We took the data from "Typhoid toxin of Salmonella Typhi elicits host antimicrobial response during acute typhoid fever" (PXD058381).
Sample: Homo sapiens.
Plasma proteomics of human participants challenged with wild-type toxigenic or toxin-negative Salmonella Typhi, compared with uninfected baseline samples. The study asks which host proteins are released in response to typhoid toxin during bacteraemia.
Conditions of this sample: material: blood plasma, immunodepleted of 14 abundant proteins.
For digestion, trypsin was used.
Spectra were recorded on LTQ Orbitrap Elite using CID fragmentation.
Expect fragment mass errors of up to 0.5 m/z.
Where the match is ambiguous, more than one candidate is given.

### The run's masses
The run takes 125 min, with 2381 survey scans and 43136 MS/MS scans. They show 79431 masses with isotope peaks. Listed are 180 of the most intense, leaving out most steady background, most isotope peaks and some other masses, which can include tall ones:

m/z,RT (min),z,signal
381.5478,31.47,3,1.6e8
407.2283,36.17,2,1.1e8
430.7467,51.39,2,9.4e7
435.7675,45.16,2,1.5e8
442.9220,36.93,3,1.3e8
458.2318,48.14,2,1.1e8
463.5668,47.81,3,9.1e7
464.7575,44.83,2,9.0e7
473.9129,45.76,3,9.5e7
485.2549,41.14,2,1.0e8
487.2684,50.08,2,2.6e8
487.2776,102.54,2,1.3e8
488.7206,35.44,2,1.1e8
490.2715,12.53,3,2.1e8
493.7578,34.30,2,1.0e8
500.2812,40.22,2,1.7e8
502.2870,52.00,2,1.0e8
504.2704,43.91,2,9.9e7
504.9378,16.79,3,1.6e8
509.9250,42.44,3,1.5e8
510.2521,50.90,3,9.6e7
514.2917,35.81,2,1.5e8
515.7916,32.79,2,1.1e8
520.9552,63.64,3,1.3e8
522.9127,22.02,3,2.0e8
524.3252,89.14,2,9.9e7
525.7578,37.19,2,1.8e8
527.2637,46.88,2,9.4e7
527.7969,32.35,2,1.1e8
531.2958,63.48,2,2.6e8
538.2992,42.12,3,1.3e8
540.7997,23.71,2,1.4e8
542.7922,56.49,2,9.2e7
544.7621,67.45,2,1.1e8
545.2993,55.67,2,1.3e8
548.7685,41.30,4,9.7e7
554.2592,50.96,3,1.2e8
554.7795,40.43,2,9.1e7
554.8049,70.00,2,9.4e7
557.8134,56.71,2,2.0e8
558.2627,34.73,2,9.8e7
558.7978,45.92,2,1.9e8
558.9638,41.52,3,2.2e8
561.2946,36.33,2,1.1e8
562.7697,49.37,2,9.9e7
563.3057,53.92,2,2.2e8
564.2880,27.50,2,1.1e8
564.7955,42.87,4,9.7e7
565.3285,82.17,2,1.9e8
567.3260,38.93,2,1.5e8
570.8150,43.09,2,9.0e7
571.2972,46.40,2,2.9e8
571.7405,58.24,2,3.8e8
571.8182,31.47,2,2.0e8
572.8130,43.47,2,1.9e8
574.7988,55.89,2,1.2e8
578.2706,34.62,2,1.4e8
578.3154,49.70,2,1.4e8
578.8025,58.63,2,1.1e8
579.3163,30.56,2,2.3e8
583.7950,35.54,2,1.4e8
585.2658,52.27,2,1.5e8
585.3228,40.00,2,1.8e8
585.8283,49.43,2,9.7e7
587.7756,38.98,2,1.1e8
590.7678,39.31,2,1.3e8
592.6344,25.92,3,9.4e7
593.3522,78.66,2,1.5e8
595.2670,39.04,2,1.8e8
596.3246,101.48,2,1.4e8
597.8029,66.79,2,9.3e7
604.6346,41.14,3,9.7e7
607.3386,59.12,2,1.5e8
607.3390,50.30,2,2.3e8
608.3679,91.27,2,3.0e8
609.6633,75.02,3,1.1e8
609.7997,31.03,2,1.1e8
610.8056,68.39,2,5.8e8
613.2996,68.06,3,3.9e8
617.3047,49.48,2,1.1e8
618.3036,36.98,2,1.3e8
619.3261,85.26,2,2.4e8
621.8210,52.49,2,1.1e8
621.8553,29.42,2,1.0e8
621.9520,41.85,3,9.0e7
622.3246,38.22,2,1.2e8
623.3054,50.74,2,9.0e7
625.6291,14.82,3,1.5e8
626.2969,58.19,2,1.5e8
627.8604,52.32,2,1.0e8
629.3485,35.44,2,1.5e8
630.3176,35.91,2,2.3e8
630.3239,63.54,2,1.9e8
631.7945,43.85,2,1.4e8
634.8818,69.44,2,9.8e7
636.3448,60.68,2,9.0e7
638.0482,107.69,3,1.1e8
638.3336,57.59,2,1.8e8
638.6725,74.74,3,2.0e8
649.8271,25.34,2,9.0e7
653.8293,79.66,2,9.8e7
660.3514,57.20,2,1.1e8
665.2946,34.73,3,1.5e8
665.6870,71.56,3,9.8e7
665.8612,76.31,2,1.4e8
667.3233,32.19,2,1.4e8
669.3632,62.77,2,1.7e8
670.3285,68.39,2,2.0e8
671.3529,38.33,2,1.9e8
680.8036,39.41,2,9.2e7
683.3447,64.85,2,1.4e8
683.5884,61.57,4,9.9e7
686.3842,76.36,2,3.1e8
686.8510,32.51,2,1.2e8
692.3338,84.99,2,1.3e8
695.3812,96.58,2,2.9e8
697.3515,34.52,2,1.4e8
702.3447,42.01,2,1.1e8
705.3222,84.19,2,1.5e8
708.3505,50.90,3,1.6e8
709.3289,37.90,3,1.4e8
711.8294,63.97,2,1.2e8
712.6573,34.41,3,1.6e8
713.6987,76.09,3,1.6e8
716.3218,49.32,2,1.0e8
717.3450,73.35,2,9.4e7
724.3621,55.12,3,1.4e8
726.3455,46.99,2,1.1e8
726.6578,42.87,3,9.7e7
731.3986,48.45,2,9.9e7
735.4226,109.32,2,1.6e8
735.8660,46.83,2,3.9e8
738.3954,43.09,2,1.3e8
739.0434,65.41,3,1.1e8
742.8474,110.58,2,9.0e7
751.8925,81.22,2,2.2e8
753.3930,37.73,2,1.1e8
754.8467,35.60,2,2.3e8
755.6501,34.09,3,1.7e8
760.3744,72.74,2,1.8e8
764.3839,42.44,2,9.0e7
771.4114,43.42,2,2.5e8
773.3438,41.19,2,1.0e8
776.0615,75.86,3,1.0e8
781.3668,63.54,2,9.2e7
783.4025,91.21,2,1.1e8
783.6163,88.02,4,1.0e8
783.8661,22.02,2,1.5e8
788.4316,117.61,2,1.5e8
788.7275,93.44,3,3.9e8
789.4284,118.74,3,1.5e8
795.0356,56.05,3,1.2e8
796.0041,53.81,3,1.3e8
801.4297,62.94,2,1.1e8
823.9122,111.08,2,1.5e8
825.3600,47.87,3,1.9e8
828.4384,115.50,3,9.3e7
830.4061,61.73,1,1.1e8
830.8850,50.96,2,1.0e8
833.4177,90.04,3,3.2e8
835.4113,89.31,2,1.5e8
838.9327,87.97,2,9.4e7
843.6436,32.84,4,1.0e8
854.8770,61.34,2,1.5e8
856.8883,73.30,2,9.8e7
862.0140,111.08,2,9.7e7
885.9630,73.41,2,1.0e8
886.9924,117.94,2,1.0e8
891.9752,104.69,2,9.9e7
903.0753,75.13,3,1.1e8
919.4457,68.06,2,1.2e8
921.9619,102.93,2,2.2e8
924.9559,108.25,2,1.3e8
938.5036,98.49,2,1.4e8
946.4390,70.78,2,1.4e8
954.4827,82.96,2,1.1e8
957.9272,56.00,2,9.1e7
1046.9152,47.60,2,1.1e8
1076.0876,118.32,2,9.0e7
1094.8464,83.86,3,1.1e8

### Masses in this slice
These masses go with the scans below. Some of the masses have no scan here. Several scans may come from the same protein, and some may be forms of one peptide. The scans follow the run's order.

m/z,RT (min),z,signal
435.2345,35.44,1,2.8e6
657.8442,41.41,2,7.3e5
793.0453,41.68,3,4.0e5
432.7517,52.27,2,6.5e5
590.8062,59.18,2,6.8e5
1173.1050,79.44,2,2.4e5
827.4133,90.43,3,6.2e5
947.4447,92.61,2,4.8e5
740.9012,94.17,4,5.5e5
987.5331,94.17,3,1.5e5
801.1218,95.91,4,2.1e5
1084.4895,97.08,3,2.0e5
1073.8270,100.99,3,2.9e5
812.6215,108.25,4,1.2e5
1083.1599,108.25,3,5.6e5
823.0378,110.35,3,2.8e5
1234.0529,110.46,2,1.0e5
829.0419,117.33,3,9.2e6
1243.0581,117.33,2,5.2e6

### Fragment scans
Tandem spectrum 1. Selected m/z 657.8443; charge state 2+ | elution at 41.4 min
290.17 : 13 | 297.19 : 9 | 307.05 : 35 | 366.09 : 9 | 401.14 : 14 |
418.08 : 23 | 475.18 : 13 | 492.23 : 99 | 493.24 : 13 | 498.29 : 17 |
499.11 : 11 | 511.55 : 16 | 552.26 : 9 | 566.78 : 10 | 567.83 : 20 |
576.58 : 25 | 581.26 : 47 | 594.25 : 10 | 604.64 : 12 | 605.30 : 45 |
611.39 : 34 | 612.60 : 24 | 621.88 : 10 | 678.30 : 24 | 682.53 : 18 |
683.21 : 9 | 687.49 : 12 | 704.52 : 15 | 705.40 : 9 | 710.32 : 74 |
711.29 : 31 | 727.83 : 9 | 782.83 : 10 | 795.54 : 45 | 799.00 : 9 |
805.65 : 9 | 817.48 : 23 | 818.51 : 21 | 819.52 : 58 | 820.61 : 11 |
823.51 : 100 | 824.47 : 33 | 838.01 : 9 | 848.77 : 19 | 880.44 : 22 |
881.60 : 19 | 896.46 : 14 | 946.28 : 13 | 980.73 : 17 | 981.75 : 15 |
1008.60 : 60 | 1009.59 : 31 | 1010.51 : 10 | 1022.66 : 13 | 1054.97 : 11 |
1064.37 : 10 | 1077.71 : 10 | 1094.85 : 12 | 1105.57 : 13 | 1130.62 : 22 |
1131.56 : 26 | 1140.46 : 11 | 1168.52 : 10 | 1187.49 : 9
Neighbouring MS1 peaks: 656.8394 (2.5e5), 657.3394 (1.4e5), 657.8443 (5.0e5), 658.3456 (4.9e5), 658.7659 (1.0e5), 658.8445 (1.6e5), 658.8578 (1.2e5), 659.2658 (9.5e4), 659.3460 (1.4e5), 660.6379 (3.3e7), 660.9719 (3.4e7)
Rank 1: [Formyl]-RPSEIVIGQC[Carbamidomethyl]K 85%; alternatively anything else 15%
Protein: Histidine-rich glycoprotein (HRG, P04196)
Peak labels: y2-NH3 at 290.17, y2 at 307.05, y4-NH3 at 475.18, y4 at 492.23, y4 isotope at 493.24, b4 at 498.29, b5-NH3 at 594.25, y5 at 605.30, b5 at 611.39, y6 at 704.52, y6 isotope at 705.40, b6 at 710.32, b6 isotope at 711.29, y7 at 817.48, b7 at 823.51, b7 isotope at 824.47, b8 at 880.44, b9 at 1008.60, b9 isotope at 1009.59, y10 at 1130.62, b10 at 1168.52

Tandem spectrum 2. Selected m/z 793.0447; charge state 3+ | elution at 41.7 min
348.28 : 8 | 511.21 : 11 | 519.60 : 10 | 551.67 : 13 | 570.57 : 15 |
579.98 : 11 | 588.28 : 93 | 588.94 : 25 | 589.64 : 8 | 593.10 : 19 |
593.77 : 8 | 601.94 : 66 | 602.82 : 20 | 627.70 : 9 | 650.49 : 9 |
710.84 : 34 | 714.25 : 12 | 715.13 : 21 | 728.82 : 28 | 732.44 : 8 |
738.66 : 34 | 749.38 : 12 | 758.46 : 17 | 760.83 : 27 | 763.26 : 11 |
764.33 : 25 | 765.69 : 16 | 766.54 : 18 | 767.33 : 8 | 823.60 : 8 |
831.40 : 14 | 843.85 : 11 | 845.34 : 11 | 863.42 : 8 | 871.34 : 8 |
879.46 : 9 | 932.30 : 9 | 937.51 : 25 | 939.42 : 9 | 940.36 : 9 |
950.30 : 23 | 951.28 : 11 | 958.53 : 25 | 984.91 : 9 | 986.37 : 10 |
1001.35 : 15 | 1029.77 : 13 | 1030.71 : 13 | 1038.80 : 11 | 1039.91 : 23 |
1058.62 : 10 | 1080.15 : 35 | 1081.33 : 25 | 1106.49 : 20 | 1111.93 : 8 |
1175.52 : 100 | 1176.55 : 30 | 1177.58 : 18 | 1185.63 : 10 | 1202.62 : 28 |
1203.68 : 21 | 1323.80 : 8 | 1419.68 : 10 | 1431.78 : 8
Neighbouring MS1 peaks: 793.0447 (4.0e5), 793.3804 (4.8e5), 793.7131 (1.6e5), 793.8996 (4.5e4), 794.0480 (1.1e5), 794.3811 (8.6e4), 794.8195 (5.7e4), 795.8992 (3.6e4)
Rank 1: [Formyl]-HPLKPDNQPFPQSVSESC[Carbamidomethyl]PGK 80%; alternatively anything else 20%
Protein: Histidine-rich glycoprotein (HRG, P04196), if the peptide is right
Peak labels: a3 at 348.28, y11 2+ at 588.28, b10-NH3 2+ at 593.77, b10 2+ at 601.94, b11 2+ at 650.49, b12 2+ at 714.25, y7 at 764.33, y15 2+ at 831.40, y8-H2O at 845.34, y8 at 863.42, y17 2+ at 937.51, y9 or b17-H2O 2+ at 950.30, b8 at 958.53, y18 2+ at 1001.35, y20 2+ at 1106.49, y11 at 1175.52, y11 isotope at 1176.55, b10 at 1202.62, b10 isotope at 1203.68, y13 at 1419.68

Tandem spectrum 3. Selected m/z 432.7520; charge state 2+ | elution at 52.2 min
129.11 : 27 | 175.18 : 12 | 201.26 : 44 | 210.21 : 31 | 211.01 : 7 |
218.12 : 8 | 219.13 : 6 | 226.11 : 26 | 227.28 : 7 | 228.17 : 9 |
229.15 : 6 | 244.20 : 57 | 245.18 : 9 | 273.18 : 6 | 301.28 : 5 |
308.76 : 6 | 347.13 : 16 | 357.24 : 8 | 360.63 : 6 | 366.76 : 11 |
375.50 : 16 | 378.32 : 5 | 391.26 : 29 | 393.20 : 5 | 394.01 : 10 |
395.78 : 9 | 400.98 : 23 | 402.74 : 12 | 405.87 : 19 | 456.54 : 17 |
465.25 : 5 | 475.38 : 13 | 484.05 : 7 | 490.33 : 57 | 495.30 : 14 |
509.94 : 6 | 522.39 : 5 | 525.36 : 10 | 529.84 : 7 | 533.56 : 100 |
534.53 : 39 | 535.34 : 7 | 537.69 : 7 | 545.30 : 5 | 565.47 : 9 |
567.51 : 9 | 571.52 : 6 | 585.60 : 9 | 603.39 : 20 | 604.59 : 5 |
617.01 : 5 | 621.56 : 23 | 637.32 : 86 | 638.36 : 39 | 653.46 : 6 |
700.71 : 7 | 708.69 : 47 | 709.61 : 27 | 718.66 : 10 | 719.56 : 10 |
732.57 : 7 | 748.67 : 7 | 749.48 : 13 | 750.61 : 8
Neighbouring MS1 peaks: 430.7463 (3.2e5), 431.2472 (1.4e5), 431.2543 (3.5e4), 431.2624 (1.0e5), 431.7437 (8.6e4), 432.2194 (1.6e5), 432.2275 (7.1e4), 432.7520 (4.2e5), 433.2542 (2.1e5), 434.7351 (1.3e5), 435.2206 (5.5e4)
Rank 1: [Formyl]-KAFVFPK 85%; alternatively K[Formyl]AFVFPK 5%
Protein: C-reactive protein (CRP, P02741)
Peak labels, assuming the first: a1 or y1-H2O at 129.11, b2-H2O at 210.21, y2-H2O at 226.11, b2 at 228.17, y2 at 244.20, a3 at 347.13, b3-H2O at 357.24, y3 at 391.26, y4 at 490.33, b5-H2O at 603.39, b5-H2O isotope at 604.59, b5 at 621.56, y5 at 637.32, y5 isotope at 638.36, y6 at 708.69, y6 isotope at 709.61

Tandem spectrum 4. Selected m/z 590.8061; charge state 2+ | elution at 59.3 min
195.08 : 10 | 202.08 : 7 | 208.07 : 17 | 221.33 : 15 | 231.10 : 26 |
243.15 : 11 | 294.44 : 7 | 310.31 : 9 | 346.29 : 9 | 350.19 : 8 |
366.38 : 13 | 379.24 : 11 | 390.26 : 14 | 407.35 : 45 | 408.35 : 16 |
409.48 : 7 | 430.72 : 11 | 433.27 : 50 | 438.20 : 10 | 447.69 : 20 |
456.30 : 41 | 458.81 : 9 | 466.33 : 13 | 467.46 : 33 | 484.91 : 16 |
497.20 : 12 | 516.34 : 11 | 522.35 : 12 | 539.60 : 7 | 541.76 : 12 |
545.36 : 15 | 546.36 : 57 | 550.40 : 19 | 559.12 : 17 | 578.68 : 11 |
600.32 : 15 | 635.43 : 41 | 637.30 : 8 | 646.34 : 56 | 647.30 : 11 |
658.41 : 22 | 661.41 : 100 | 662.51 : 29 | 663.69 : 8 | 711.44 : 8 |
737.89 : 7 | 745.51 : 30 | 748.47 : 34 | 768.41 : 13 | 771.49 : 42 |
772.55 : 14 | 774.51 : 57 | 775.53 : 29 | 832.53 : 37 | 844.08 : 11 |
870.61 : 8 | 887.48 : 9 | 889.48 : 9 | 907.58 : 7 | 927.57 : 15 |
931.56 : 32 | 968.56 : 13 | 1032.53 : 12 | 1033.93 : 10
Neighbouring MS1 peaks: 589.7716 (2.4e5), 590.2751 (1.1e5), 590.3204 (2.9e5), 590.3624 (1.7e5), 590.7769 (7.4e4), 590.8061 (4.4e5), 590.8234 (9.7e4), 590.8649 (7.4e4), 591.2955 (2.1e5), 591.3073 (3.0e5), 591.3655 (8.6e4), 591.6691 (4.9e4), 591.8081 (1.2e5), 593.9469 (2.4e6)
Rank 1: [Formyl]-ALGHLDLSGNR 85%; alternatively anything else 15%
Protein: Leucine-rich alpha-2-glycoprotein (LRG1, P02750)
Peak labels: y3 at 346.29, a4 at 379.24, b4 at 407.35, b4 isotope at 408.35, y4 at 433.27, y8 2+ at 456.30, y9 2+ at 484.91, y5 at 546.36, b6 at 635.43, y6 at 661.41, y6 isotope at 662.51, b7 at 748.47, y7 at 774.51, y7 isotope at 775.53, y9 at 968.56

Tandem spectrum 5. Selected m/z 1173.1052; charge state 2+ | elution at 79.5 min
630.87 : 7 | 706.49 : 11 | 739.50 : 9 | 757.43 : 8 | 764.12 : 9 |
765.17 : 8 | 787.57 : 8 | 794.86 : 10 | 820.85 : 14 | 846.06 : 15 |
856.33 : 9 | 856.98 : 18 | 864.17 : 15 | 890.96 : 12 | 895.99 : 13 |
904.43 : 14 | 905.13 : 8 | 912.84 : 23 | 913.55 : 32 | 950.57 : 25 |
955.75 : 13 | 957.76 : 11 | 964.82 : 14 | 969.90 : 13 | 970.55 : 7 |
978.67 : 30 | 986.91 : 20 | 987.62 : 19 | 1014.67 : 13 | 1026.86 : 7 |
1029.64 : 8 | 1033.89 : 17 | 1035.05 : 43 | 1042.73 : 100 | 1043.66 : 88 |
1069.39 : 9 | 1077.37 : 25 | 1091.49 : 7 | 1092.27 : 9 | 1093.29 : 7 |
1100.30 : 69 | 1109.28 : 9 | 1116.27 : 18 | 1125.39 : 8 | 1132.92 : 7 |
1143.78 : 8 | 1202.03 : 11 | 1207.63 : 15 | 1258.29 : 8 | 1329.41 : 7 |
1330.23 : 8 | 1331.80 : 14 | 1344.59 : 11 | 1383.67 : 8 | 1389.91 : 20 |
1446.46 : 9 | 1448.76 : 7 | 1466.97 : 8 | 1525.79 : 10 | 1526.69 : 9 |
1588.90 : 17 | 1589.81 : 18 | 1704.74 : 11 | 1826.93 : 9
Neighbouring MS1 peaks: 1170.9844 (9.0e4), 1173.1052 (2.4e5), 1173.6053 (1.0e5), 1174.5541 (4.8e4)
Rank 1: NFPSPVDAAFRQ[Deamidated]GHNSVFLIK 95%
Protein: Hemopexin (HPX, P02790)
Peak labels: y6 at 706.49, b7-H2O at 739.50, b7 at 757.43, y7 or b15 2+ at 820.85, b16 2+ at 864.17, b17 2+ at 913.55, y17 2+ at 950.57, y8 at 957.76, y9 at 1014.67, b10-NH3 at 1029.64, y19 2+ at 1042.73, b20 2+ at 1100.30, y20 2+ at 1116.27, y10 at 1143.78, b12 at 1331.80, b14 at 1525.79, b14 isotope at 1526.69, y14 at 1588.90, y14 isotope at 1589.81

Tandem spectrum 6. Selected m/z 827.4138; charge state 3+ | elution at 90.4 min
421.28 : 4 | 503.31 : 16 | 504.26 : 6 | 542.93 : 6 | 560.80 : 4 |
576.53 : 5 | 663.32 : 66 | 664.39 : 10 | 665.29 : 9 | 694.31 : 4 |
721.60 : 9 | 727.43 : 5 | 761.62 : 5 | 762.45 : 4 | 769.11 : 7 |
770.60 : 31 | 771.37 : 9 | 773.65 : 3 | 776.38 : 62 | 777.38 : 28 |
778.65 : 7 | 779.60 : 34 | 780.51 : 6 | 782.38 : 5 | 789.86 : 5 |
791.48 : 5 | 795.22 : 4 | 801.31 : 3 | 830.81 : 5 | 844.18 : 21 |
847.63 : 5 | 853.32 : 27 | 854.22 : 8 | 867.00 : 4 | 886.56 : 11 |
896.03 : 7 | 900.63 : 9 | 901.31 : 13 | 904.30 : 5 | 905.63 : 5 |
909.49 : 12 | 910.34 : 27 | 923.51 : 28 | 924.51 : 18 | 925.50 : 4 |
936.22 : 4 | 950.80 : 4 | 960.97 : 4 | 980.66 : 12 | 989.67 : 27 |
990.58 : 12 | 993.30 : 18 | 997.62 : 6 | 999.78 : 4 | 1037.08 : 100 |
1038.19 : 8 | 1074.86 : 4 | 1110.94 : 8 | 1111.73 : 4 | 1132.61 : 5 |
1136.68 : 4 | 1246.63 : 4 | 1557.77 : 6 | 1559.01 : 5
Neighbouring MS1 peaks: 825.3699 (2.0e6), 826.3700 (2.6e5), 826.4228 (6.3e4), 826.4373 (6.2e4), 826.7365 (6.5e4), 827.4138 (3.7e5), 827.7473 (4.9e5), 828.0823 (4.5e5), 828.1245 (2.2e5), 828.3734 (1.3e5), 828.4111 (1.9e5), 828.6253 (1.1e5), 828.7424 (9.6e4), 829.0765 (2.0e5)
Rank 1: EVGTPHGIILDSVD[Dehydrated]AAFIC[Carbamidomethyl]PGSSR 25%; alternatively EVGTPHGIILDS[Dehydrated]VDAAFIC[Carbamidomethyl]PGSSR 10%; alternatively anything else 65%
Protein: Hemopexin (HPX, P02790), if the peptide is right
Peak labels, assuming the first: y5 at 503.31, y5 isotope at 504.26, y6 at 663.32, y6 isotope at 664.39, b16-H2O 2+ at 770.60, y7 at 776.38, y7 isotope at 777.38, b16 2+ at 779.60, b8 at 791.48, b17-H2O 2+ at 844.18, b17 2+ at 853.32, b9-H2O at 886.56, b18-H2O 2+ at 900.63, b18 2+ at 909.49, y8 at 923.51, y8 isotope at 924.51, b19-H2O 2+ at 980.66, b19 2+ at 989.67, b11 at 1132.61, b16 at 1557.77

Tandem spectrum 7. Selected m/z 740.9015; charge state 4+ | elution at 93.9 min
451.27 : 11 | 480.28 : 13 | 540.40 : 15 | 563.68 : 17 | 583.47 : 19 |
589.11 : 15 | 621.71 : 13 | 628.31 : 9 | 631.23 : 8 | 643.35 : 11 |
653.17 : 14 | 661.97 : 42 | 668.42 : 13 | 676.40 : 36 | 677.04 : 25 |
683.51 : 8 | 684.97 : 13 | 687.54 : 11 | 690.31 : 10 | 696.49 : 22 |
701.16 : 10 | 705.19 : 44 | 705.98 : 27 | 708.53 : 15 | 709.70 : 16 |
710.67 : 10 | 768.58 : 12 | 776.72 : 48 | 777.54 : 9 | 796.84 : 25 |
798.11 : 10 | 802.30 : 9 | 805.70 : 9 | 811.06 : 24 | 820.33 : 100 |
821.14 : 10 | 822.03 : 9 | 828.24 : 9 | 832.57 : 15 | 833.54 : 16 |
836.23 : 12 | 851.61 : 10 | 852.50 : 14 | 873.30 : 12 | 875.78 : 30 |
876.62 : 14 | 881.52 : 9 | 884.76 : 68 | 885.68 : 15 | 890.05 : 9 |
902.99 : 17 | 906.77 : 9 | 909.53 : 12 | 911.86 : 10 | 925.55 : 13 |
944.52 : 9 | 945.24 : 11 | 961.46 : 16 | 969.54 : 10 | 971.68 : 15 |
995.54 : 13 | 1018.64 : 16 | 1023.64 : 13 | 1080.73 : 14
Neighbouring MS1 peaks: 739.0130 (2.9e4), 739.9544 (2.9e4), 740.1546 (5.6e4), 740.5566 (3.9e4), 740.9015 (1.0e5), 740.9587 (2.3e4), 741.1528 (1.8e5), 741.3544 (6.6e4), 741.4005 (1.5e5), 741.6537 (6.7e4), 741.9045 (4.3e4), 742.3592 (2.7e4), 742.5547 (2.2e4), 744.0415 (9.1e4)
Rank 1: LQELHLSSN[Deamidated]GLESLSPEFLRPVPQLR 90%; alternatively LQ[Deamidated]ELHLSSNGLESLSPEFLRPVPQLR 10%
Protein: Leucine-rich alpha-2-glycoprotein (LRG1, P02750)
Peak labels, assuming the first: b12 2+ at 661.97, y11 2+ at 676.40, b13 2+ at 705.19, y13 2+ at 776.72, b15 2+ at 805.70, y14 2+ at 820.33, y15 2+ at 884.76, y17 2+ at 969.54, b9 at 1023.64

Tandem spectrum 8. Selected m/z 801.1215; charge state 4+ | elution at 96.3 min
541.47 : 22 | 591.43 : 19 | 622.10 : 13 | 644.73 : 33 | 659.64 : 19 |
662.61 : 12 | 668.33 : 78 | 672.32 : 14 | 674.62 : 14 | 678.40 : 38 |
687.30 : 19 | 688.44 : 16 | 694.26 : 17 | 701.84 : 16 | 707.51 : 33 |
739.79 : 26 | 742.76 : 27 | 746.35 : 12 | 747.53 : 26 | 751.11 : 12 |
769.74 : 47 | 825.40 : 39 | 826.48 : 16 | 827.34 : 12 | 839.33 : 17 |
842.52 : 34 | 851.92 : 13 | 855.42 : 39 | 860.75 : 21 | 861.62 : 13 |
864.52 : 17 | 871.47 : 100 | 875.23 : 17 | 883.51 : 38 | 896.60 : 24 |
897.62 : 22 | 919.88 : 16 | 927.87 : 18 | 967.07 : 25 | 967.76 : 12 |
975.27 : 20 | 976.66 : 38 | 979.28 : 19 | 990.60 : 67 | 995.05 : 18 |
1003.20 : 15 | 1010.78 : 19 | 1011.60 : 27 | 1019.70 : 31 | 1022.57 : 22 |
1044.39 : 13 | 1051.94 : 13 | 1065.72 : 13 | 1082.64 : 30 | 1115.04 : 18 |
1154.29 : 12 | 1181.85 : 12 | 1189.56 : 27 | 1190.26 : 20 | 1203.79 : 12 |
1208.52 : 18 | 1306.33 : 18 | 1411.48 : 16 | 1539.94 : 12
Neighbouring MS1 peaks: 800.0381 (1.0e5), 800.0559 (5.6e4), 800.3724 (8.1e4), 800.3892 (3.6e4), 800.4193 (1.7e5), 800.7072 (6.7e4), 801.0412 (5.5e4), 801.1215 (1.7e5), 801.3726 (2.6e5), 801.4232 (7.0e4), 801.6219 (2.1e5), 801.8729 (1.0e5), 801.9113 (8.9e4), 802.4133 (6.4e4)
Rank 1: D[Dehydrated]GWHSWPIAHQWPQGPSAVDAAFSWEEK 20%; alternatively DGWHS[Dehydrated]WPIAHQWPQGPSAVDAAFSWEEK 10%; alternatively anything else 70%
Protein: Hemopexin (HPX, P02790), if the peptide is right
Peak labels, assuming the first: y4 at 591.43, b18 3+ at 674.62, y5 at 678.40, b19 3+ at 707.51, b12 2+ at 742.76, y14 2+ at 747.53, b21 3+ at 769.74, y6 at 825.40, y6 isotope at 826.48, b23 3+ at 842.52, b24 3+ at 871.47, b15 2+ at 883.51, y7 at 896.60, y9 at 1082.64, b24 2+ at 1306.33

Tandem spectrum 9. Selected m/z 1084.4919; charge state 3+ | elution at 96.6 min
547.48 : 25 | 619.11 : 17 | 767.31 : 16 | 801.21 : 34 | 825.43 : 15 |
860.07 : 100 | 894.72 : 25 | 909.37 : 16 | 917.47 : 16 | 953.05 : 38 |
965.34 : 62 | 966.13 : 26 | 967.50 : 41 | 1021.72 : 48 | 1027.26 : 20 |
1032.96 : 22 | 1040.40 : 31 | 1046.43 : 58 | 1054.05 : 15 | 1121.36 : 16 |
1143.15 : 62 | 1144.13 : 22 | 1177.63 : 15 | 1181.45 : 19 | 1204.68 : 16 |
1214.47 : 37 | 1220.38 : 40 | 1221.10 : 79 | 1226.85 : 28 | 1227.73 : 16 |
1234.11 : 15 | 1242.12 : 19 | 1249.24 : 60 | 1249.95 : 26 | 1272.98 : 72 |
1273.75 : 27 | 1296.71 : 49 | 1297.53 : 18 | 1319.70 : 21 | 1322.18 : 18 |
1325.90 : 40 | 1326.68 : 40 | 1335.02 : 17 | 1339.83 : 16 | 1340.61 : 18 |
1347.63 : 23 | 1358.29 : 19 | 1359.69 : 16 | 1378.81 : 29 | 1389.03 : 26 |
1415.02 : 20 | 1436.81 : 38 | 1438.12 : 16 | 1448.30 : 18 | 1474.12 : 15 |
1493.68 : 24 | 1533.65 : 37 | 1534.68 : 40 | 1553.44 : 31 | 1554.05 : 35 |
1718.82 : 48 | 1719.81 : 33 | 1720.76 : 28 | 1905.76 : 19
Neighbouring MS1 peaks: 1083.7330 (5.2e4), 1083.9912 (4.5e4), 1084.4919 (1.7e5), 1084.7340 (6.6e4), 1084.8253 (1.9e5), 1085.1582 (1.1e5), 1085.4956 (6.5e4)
Rank 1: DGWHSW[Dioxidation]PIAHQWPQGPSAVDAAFSWEEK 75%; alternatively DGWHSWPIAHQW[Dioxidation]PQGPSAVDAAFSWEEK 5%; alternatively anything else 20%
Protein: Hemopexin (HPX, P02790), if the peptide is right
Peak labels, assuming the first: b12 2+ at 767.31, b6 at 801.21, y6 at 825.43, y16 2+ at 860.07, y17 2+ at 953.05, y25 3+ at 965.34, y8 at 967.50, y26 3+ or b18-H2O 2+ at 1027.26, y27 3+ at 1046.43, y20 2+ at 1121.36, b20 2+ at 1143.15, y21 2+ at 1177.63, y10 at 1181.45, b22 2+ at 1214.47, b24-H2O 2+ at 1322.18, y23 2+ at 1335.02, b11 at 1347.63, y24 2+ at 1378.81, y13 at 1436.81, y14 at 1493.68, b12 at 1533.65, b12 isotope at 1534.68, b27 2+ at 1553.44, y16 at 1718.82, y16 isotope at 1719.81

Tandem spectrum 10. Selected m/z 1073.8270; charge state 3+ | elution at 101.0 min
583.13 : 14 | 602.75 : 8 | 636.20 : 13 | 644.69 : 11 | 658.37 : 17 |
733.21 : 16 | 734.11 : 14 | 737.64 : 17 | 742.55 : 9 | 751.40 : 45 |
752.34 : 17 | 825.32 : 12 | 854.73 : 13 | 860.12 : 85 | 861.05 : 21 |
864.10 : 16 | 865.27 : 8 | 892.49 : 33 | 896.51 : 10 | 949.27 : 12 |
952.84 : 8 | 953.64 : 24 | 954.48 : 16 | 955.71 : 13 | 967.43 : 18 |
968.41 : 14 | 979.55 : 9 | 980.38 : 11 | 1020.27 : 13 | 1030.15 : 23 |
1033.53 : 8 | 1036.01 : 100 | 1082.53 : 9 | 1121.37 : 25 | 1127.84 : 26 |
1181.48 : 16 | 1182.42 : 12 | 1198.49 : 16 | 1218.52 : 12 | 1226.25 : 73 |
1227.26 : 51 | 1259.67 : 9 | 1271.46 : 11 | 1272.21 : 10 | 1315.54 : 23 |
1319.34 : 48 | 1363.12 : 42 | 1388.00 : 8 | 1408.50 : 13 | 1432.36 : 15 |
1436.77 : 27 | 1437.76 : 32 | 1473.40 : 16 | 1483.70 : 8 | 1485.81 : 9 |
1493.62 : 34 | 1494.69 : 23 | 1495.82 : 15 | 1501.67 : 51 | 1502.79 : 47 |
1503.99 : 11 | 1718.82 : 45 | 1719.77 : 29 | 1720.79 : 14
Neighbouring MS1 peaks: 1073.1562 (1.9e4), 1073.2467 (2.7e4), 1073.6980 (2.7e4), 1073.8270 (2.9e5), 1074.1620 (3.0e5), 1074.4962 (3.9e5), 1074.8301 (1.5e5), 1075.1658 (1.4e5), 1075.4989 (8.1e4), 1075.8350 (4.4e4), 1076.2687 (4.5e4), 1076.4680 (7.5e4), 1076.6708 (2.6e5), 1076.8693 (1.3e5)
Rank 1: DGWHSWPIAHQWPQGPSAVDAAFSWEEK 99%
Protein: Hemopexin (HPX, P02790)
Peak labels: b5 at 583.13, b11 2+ at 658.37, b12 2+ at 751.40, y6 at 825.32, y16 2+ at 860.12, b14 2+ at 864.10, b15 2+ at 892.49, y7 at 896.51, y17 2+ at 952.84, y8 at 967.43, b8 at 979.55, b18 2+ at 1020.27, b9-NH3 at 1033.53, y9 at 1082.53, y20 2+ at 1121.37, y10 at 1181.48, y10 isotope at 1182.42, b22 2+ at 1198.49, y22 2+ at 1226.25, b23 2+ at 1271.46, b11 at 1315.54, y23 2+ at 1319.34, y24 2+ at 1363.12, b25 2+ at 1408.50, y13 at 1436.77, b12-H2O at 1483.70, y14 at 1493.62, y14 isotope at 1494.69, b12 at 1501.67, b12 isotope at 1502.79, y16 at 1718.82, y16 isotope at 1719.77

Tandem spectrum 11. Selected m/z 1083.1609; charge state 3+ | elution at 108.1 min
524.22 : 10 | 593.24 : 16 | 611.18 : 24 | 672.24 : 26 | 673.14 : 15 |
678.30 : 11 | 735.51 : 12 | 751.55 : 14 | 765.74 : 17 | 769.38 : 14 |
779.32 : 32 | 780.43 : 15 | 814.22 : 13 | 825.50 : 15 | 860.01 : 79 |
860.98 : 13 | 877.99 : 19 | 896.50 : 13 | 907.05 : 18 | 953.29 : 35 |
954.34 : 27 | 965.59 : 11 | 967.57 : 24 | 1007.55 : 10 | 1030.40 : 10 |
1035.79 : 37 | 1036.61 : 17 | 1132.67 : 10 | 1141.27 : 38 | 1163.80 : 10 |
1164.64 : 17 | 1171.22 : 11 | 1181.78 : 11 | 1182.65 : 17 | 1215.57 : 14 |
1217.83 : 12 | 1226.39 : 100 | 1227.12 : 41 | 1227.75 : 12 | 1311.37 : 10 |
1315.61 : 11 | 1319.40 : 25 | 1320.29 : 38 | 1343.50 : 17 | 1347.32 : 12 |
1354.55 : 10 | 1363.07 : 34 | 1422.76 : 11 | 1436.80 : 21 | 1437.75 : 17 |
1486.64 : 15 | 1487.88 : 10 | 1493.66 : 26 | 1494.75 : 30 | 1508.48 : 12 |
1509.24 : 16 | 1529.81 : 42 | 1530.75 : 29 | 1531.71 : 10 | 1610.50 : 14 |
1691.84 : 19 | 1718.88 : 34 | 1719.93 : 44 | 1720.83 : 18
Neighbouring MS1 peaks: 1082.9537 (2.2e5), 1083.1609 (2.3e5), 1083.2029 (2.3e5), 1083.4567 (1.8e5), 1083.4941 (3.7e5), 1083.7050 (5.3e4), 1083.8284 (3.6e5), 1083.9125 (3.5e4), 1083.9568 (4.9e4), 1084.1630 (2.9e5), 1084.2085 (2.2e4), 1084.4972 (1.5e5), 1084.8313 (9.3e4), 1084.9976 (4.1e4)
Against scan 10, the neutral mass is about 28.00 Da heavier. Shared peaks include scan 10's y13, y14, y16, y16 2+, y17 2+, y22 2+, y23 2+ and y24 2+. Shifted by that mass, divided by the ion's charge: that scan's b5 to 611.18, b8 to 1007.55, b11 to 1343.50, b12 to 1529.81, b12 2+ to 765.74.
Rank 1: [Formyl]-DGWHSWPIAHQWPQGPSAVDAAFSWEEK 85%; alternatively anything else 15%
Protein: Hemopexin (HPX, P02790)
Peak labels: b4 at 524.22, b5-H2O at 593.24, b5 at 611.18, y5 at 678.30, b12 2+ at 765.74, a6 at 769.38, b13 2+ at 814.22, y6 at 825.50, y16 2+ at 860.01, b14 2+ at 877.99, y7 at 896.50, y17 2+ at 953.29, y8 at 967.57, b8 at 1007.55, y27 3+ at 1035.79, b20 2+ at 1141.27, y10-NH3 at 1164.64, y10 at 1181.78, b10 at 1215.57, y22 2+ at 1226.39, y23 2+ at 1319.40, b24-H2O 2+ at 1320.29, b11 at 1343.50, y24 2+ at 1363.07, y13 at 1436.80, y13 isotope at 1437.75, b26 2+ at 1486.64, y14 at 1493.66, b12 at 1529.81, b12 isotope at 1530.75, y16 at 1718.88, y16 isotope at 1719.93

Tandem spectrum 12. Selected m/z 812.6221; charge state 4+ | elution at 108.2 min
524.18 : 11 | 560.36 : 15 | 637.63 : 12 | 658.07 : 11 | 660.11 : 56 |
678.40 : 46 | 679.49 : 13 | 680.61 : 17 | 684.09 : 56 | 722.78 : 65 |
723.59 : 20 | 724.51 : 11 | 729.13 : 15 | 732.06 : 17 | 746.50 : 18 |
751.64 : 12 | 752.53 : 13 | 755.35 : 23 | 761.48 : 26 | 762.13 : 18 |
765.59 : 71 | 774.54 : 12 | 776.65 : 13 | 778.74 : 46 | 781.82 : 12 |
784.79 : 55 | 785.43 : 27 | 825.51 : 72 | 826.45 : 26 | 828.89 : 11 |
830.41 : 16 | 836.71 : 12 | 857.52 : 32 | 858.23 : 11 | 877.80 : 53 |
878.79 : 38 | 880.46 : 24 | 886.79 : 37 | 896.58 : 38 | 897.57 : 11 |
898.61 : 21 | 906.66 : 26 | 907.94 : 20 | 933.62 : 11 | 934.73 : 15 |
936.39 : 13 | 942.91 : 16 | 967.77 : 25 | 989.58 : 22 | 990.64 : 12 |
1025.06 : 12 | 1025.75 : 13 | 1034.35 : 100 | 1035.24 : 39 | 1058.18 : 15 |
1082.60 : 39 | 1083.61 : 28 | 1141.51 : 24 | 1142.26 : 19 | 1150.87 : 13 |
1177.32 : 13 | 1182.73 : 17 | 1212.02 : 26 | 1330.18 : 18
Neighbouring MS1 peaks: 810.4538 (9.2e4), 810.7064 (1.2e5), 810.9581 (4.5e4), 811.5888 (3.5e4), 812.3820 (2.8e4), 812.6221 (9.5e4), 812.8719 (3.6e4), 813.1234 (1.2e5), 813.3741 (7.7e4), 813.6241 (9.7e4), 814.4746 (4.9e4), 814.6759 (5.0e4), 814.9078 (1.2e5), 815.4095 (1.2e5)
Rank 1: [Formyl]-DGWHSWPIAHQWPQGPSAVDAAFSWEEK 45%; alternatively DGWHS[Formyl]WPIAHQWPQGPSAVDAAFSWEEK 10%; alternatively anything else 45%
Protein: Hemopexin (HPX, P02790), if the peptide is right
Peak labels, assuming the first: y5 at 678.40, y5 isotope at 679.49, b19 3+ at 722.78, b12 2+ at 765.59, y6 at 825.51, y6 isotope at 826.45, b23 3+ at 857.52, b14 2+ at 877.80, b24 3+ at 886.79, y7 at 896.58, y7 isotope at 897.57, b15 2+ at 906.66, b8-H2O or b17-H2O 2+ at 989.58, b18-H2O 2+ at 1025.06, b18 2+ at 1034.35, y9 at 1082.60

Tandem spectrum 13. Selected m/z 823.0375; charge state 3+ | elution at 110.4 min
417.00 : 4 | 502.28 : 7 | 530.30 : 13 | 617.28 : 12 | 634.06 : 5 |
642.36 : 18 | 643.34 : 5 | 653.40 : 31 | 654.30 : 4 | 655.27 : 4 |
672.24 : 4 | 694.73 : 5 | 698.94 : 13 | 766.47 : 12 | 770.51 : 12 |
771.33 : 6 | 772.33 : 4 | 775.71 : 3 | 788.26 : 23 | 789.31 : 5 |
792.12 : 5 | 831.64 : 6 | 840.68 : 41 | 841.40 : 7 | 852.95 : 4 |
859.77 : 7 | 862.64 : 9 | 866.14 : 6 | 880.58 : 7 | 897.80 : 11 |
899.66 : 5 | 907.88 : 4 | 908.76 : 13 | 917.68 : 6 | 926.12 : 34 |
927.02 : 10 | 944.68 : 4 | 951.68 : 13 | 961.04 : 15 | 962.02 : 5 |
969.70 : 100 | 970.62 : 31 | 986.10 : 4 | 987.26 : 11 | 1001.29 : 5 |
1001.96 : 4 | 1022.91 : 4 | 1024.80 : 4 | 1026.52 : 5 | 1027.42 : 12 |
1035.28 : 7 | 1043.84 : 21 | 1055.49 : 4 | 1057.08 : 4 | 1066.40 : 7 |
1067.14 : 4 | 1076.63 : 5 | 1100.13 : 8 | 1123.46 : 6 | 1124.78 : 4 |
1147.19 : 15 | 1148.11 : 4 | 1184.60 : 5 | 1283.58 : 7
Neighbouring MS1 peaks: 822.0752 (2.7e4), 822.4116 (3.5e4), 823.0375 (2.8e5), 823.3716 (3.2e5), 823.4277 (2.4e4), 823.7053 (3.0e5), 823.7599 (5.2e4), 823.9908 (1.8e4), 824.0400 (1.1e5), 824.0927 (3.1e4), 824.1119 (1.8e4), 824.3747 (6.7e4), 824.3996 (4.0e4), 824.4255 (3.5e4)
Rank 1: DGFD[Dehydrated]ISGNPWIC[Carbamidomethyl]DQNLSDLYR 55%; alternatively D[Dehydrated]GFDISGNPWIC[Carbamidomethyl]DQNLSDLYR 30%; alternatively anything else 15%
Protein: Leucine-rich alpha-2-glycoprotein (LRG1, P02750)
Peak labels, assuming the first: a5 at 502.28, b5 at 530.30, b6 at 617.28, y10 2+ at 642.36, y5 at 653.40, y5 isotope at 654.30, y11 2+ at 698.94, y6 at 766.47, b8 at 788.26, b8 isotope at 789.31, y12 2+ at 792.12, y13 2+ at 840.68, y7 at 880.58, y14 2+ at 897.80, y15 2+ at 926.12, b17 2+ at 951.68, y16 2+ at 969.70, b20 2+ at 1147.19, b11 at 1184.60, y10 at 1283.58

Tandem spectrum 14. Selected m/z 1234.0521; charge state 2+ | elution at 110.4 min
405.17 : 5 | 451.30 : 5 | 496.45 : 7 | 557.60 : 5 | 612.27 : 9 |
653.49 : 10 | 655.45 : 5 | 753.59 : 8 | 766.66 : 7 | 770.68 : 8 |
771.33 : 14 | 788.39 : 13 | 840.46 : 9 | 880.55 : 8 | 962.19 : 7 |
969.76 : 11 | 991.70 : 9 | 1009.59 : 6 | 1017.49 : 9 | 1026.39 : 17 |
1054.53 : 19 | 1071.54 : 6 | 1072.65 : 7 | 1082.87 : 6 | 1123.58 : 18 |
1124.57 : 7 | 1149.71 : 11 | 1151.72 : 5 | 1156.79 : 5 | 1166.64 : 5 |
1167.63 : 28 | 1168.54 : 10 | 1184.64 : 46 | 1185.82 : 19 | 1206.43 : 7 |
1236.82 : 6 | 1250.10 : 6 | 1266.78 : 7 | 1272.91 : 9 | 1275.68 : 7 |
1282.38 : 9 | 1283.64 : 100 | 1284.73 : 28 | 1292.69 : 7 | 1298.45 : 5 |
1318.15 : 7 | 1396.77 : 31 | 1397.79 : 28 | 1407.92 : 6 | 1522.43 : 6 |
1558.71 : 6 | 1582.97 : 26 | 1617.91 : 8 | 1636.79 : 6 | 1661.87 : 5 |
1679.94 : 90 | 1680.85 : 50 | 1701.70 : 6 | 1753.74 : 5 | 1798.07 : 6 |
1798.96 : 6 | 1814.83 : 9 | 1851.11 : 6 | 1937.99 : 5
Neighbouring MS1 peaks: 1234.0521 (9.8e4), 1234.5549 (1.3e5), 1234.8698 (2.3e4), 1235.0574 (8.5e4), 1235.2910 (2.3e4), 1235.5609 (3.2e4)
Rank 1: D[Dehydrated]GFDISGNPWIC[Carbamidomethyl]DQNLSDLYR 65%; alternatively DGFD[Dehydrated]ISGNPWIC[Carbamidomethyl]DQNLSDLYR 25%; alternatively anything else 10%
Protein: Leucine-rich alpha-2-glycoprotein (LRG1, P02750)
Peak labels, assuming the first: y3 at 451.30, y5 at 653.49, y6 at 766.66, b8-NH3 at 771.33, b8 at 788.39, y13 2+ at 840.46, y7 at 880.55, y16 2+ at 969.76, y17 2+ at 1026.39, b10-NH3 at 1054.53, b10 at 1071.54, y9 at 1123.58, y9 isotope at 1124.57, b11-H2O at 1166.64, b11-NH3 at 1167.63, b11-NH3 isotope at 1168.54, b11 at 1184.64, y10-NH3 at 1266.78, y10 at 1283.64, y10 isotope at 1284.73, y11 at 1396.77, y11 isotope at 1397.79, y12 at 1582.97, y13-H2O at 1661.87, y13 at 1679.94, y13 isotope at 1680.85, b15 at 1701.70, b16 at 1814.83, y16 at 1937.99

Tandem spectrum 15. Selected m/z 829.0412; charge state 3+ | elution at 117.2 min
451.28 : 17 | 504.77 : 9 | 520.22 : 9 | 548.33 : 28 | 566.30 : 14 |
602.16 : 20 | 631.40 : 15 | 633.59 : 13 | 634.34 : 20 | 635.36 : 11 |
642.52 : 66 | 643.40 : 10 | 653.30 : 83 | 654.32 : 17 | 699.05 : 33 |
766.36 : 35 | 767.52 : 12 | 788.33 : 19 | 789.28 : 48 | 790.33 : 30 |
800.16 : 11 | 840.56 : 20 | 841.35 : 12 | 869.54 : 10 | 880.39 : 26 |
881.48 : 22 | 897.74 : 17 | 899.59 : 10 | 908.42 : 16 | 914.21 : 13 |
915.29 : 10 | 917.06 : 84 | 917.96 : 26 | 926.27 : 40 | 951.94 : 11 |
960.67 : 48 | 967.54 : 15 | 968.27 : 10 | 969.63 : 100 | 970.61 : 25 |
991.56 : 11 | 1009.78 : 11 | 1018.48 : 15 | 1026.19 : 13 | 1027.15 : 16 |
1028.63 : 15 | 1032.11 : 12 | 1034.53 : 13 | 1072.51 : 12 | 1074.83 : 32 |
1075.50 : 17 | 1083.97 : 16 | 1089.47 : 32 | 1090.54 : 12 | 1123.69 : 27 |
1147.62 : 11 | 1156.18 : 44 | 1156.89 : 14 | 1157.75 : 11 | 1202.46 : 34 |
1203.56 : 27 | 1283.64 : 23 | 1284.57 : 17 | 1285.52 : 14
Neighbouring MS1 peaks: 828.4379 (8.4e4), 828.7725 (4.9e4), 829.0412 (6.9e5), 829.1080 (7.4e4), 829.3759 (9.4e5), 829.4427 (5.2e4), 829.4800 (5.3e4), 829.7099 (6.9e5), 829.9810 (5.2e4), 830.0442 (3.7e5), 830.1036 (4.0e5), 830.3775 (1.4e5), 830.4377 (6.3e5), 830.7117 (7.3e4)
Rank 1: DGFDISGNPWIC[Carbamidomethyl]DQNLSDLYR 99%
Protein: Leucine-rich alpha-2-glycoprotein (LRG1, P02750)
Peak labels: y3 at 451.28, y8 2+ at 504.77, b5 or y4-H2O at 548.33, y4 at 566.30, y10 2+ at 642.52, y5 at 653.30, y5 isotope at 654.32, y11 2+ at 699.05, y6 at 766.36, y6 isotope at 767.52, b8-H2O at 788.33, b8-NH3 at 789.28, b8-NH3 isotope at 790.33, y13 2+ at 840.56, y7 at 880.39, y14 2+ at 897.74, b16 2+ at 917.06, y15 2+ at 926.27, b17 2+ at 960.67, y16 2+ at 969.63, y17 2+ at 1026.19, b19 2+ at 1074.83, y18 2+ at 1083.97, b10 at 1089.47, b10 isotope at 1090.54, y9 at 1123.69, b20 2+ at 1156.18, y19 2+ at 1156.89, b11 at 1202.46, b11 isotope at 1203.56, y10 at 1283.64, y10 isotope at 1284.57

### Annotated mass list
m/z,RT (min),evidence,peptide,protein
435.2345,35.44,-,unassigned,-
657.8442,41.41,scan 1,[Formyl]-RPSEIVIGQC[Carbamidomethyl]K,HRG
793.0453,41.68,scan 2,[Formyl]-HPLKPDNQPFPQSVSESC[Carbamidomethyl]PGK (uncertain),"HRG, if the peptide is right"
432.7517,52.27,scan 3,[Formyl]-KAFVFPK (site uncertain),CRP
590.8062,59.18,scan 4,[Formyl]-ALGHLDLSGNR,LRG1
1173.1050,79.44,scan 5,NFPSPVDAAFRQ[Deamidated]GHNSVFLIK,HPX
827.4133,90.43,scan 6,EVGTPHGIILDSVD[Dehydrated]AAFIC[Carbamidomethyl]PGSSR (only a guess),"HPX, if the peptide is right"
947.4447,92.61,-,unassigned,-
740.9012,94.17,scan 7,LQELHLSSN[Deamidated]GLESLSPEFLRPVPQLR (site uncertain),LRG1
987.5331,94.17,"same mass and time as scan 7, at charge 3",LQELHLSSN[Deamidated]GLESLSPEFLRPVPQLR (site uncertain),LRG1
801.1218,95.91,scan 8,D[Dehydrated]GWHSWPIAHQWPQGPSAVDAAFSWEEK (only a guess),"HPX, if the peptide is right"
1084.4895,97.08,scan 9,DGWHSW[Dioxidation]PIAHQWPQGPSAVDAAFSWEEK (uncertain),"HPX, if the peptide is right"
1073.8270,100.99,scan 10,DGWHSWPIAHQWPQGPSAVDAAFSWEEK,HPX
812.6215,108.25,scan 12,[Formyl]-DGWHSWPIAHQWPQGPSAVDAAFSWEEK (only a guess),"HPX, if the peptide is right"
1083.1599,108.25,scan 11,[Formyl]-DGWHSWPIAHQWPQGPSAVDAAFSWEEK,HPX
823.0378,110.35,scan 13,DGFD[Dehydrated]ISGNPWIC[Carbamidomethyl]DQNLSDLYR (site uncertain),LRG1
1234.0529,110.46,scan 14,D[Dehydrated]GFDISGNPWIC[Carbamidomethyl]DQNLSDLYR (site uncertain),LRG1
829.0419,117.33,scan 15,DGFDISGNPWIC[Carbamidomethyl]DQNLSDLYR,LRG1
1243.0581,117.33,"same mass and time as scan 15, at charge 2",DGFDISGNPWIC[Carbamidomethyl]DQNLSDLYR,LRG1

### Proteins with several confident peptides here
- Scans 4, 7, 13, 14 and 15: 3 peptides of Leucine-rich alpha-2-glycoprotein (LRG1, P02750). These scans cover residues 94-119, 165-175 and 292-312 of its 347 residues.
- Scans 5, 10 and 11: 2 peptides of Hemopexin (HPX, P02790). These scans cover residues 92-112 and 290-317 of its 462 residues. Scans 6, 8, 9 and 12 may belong here too.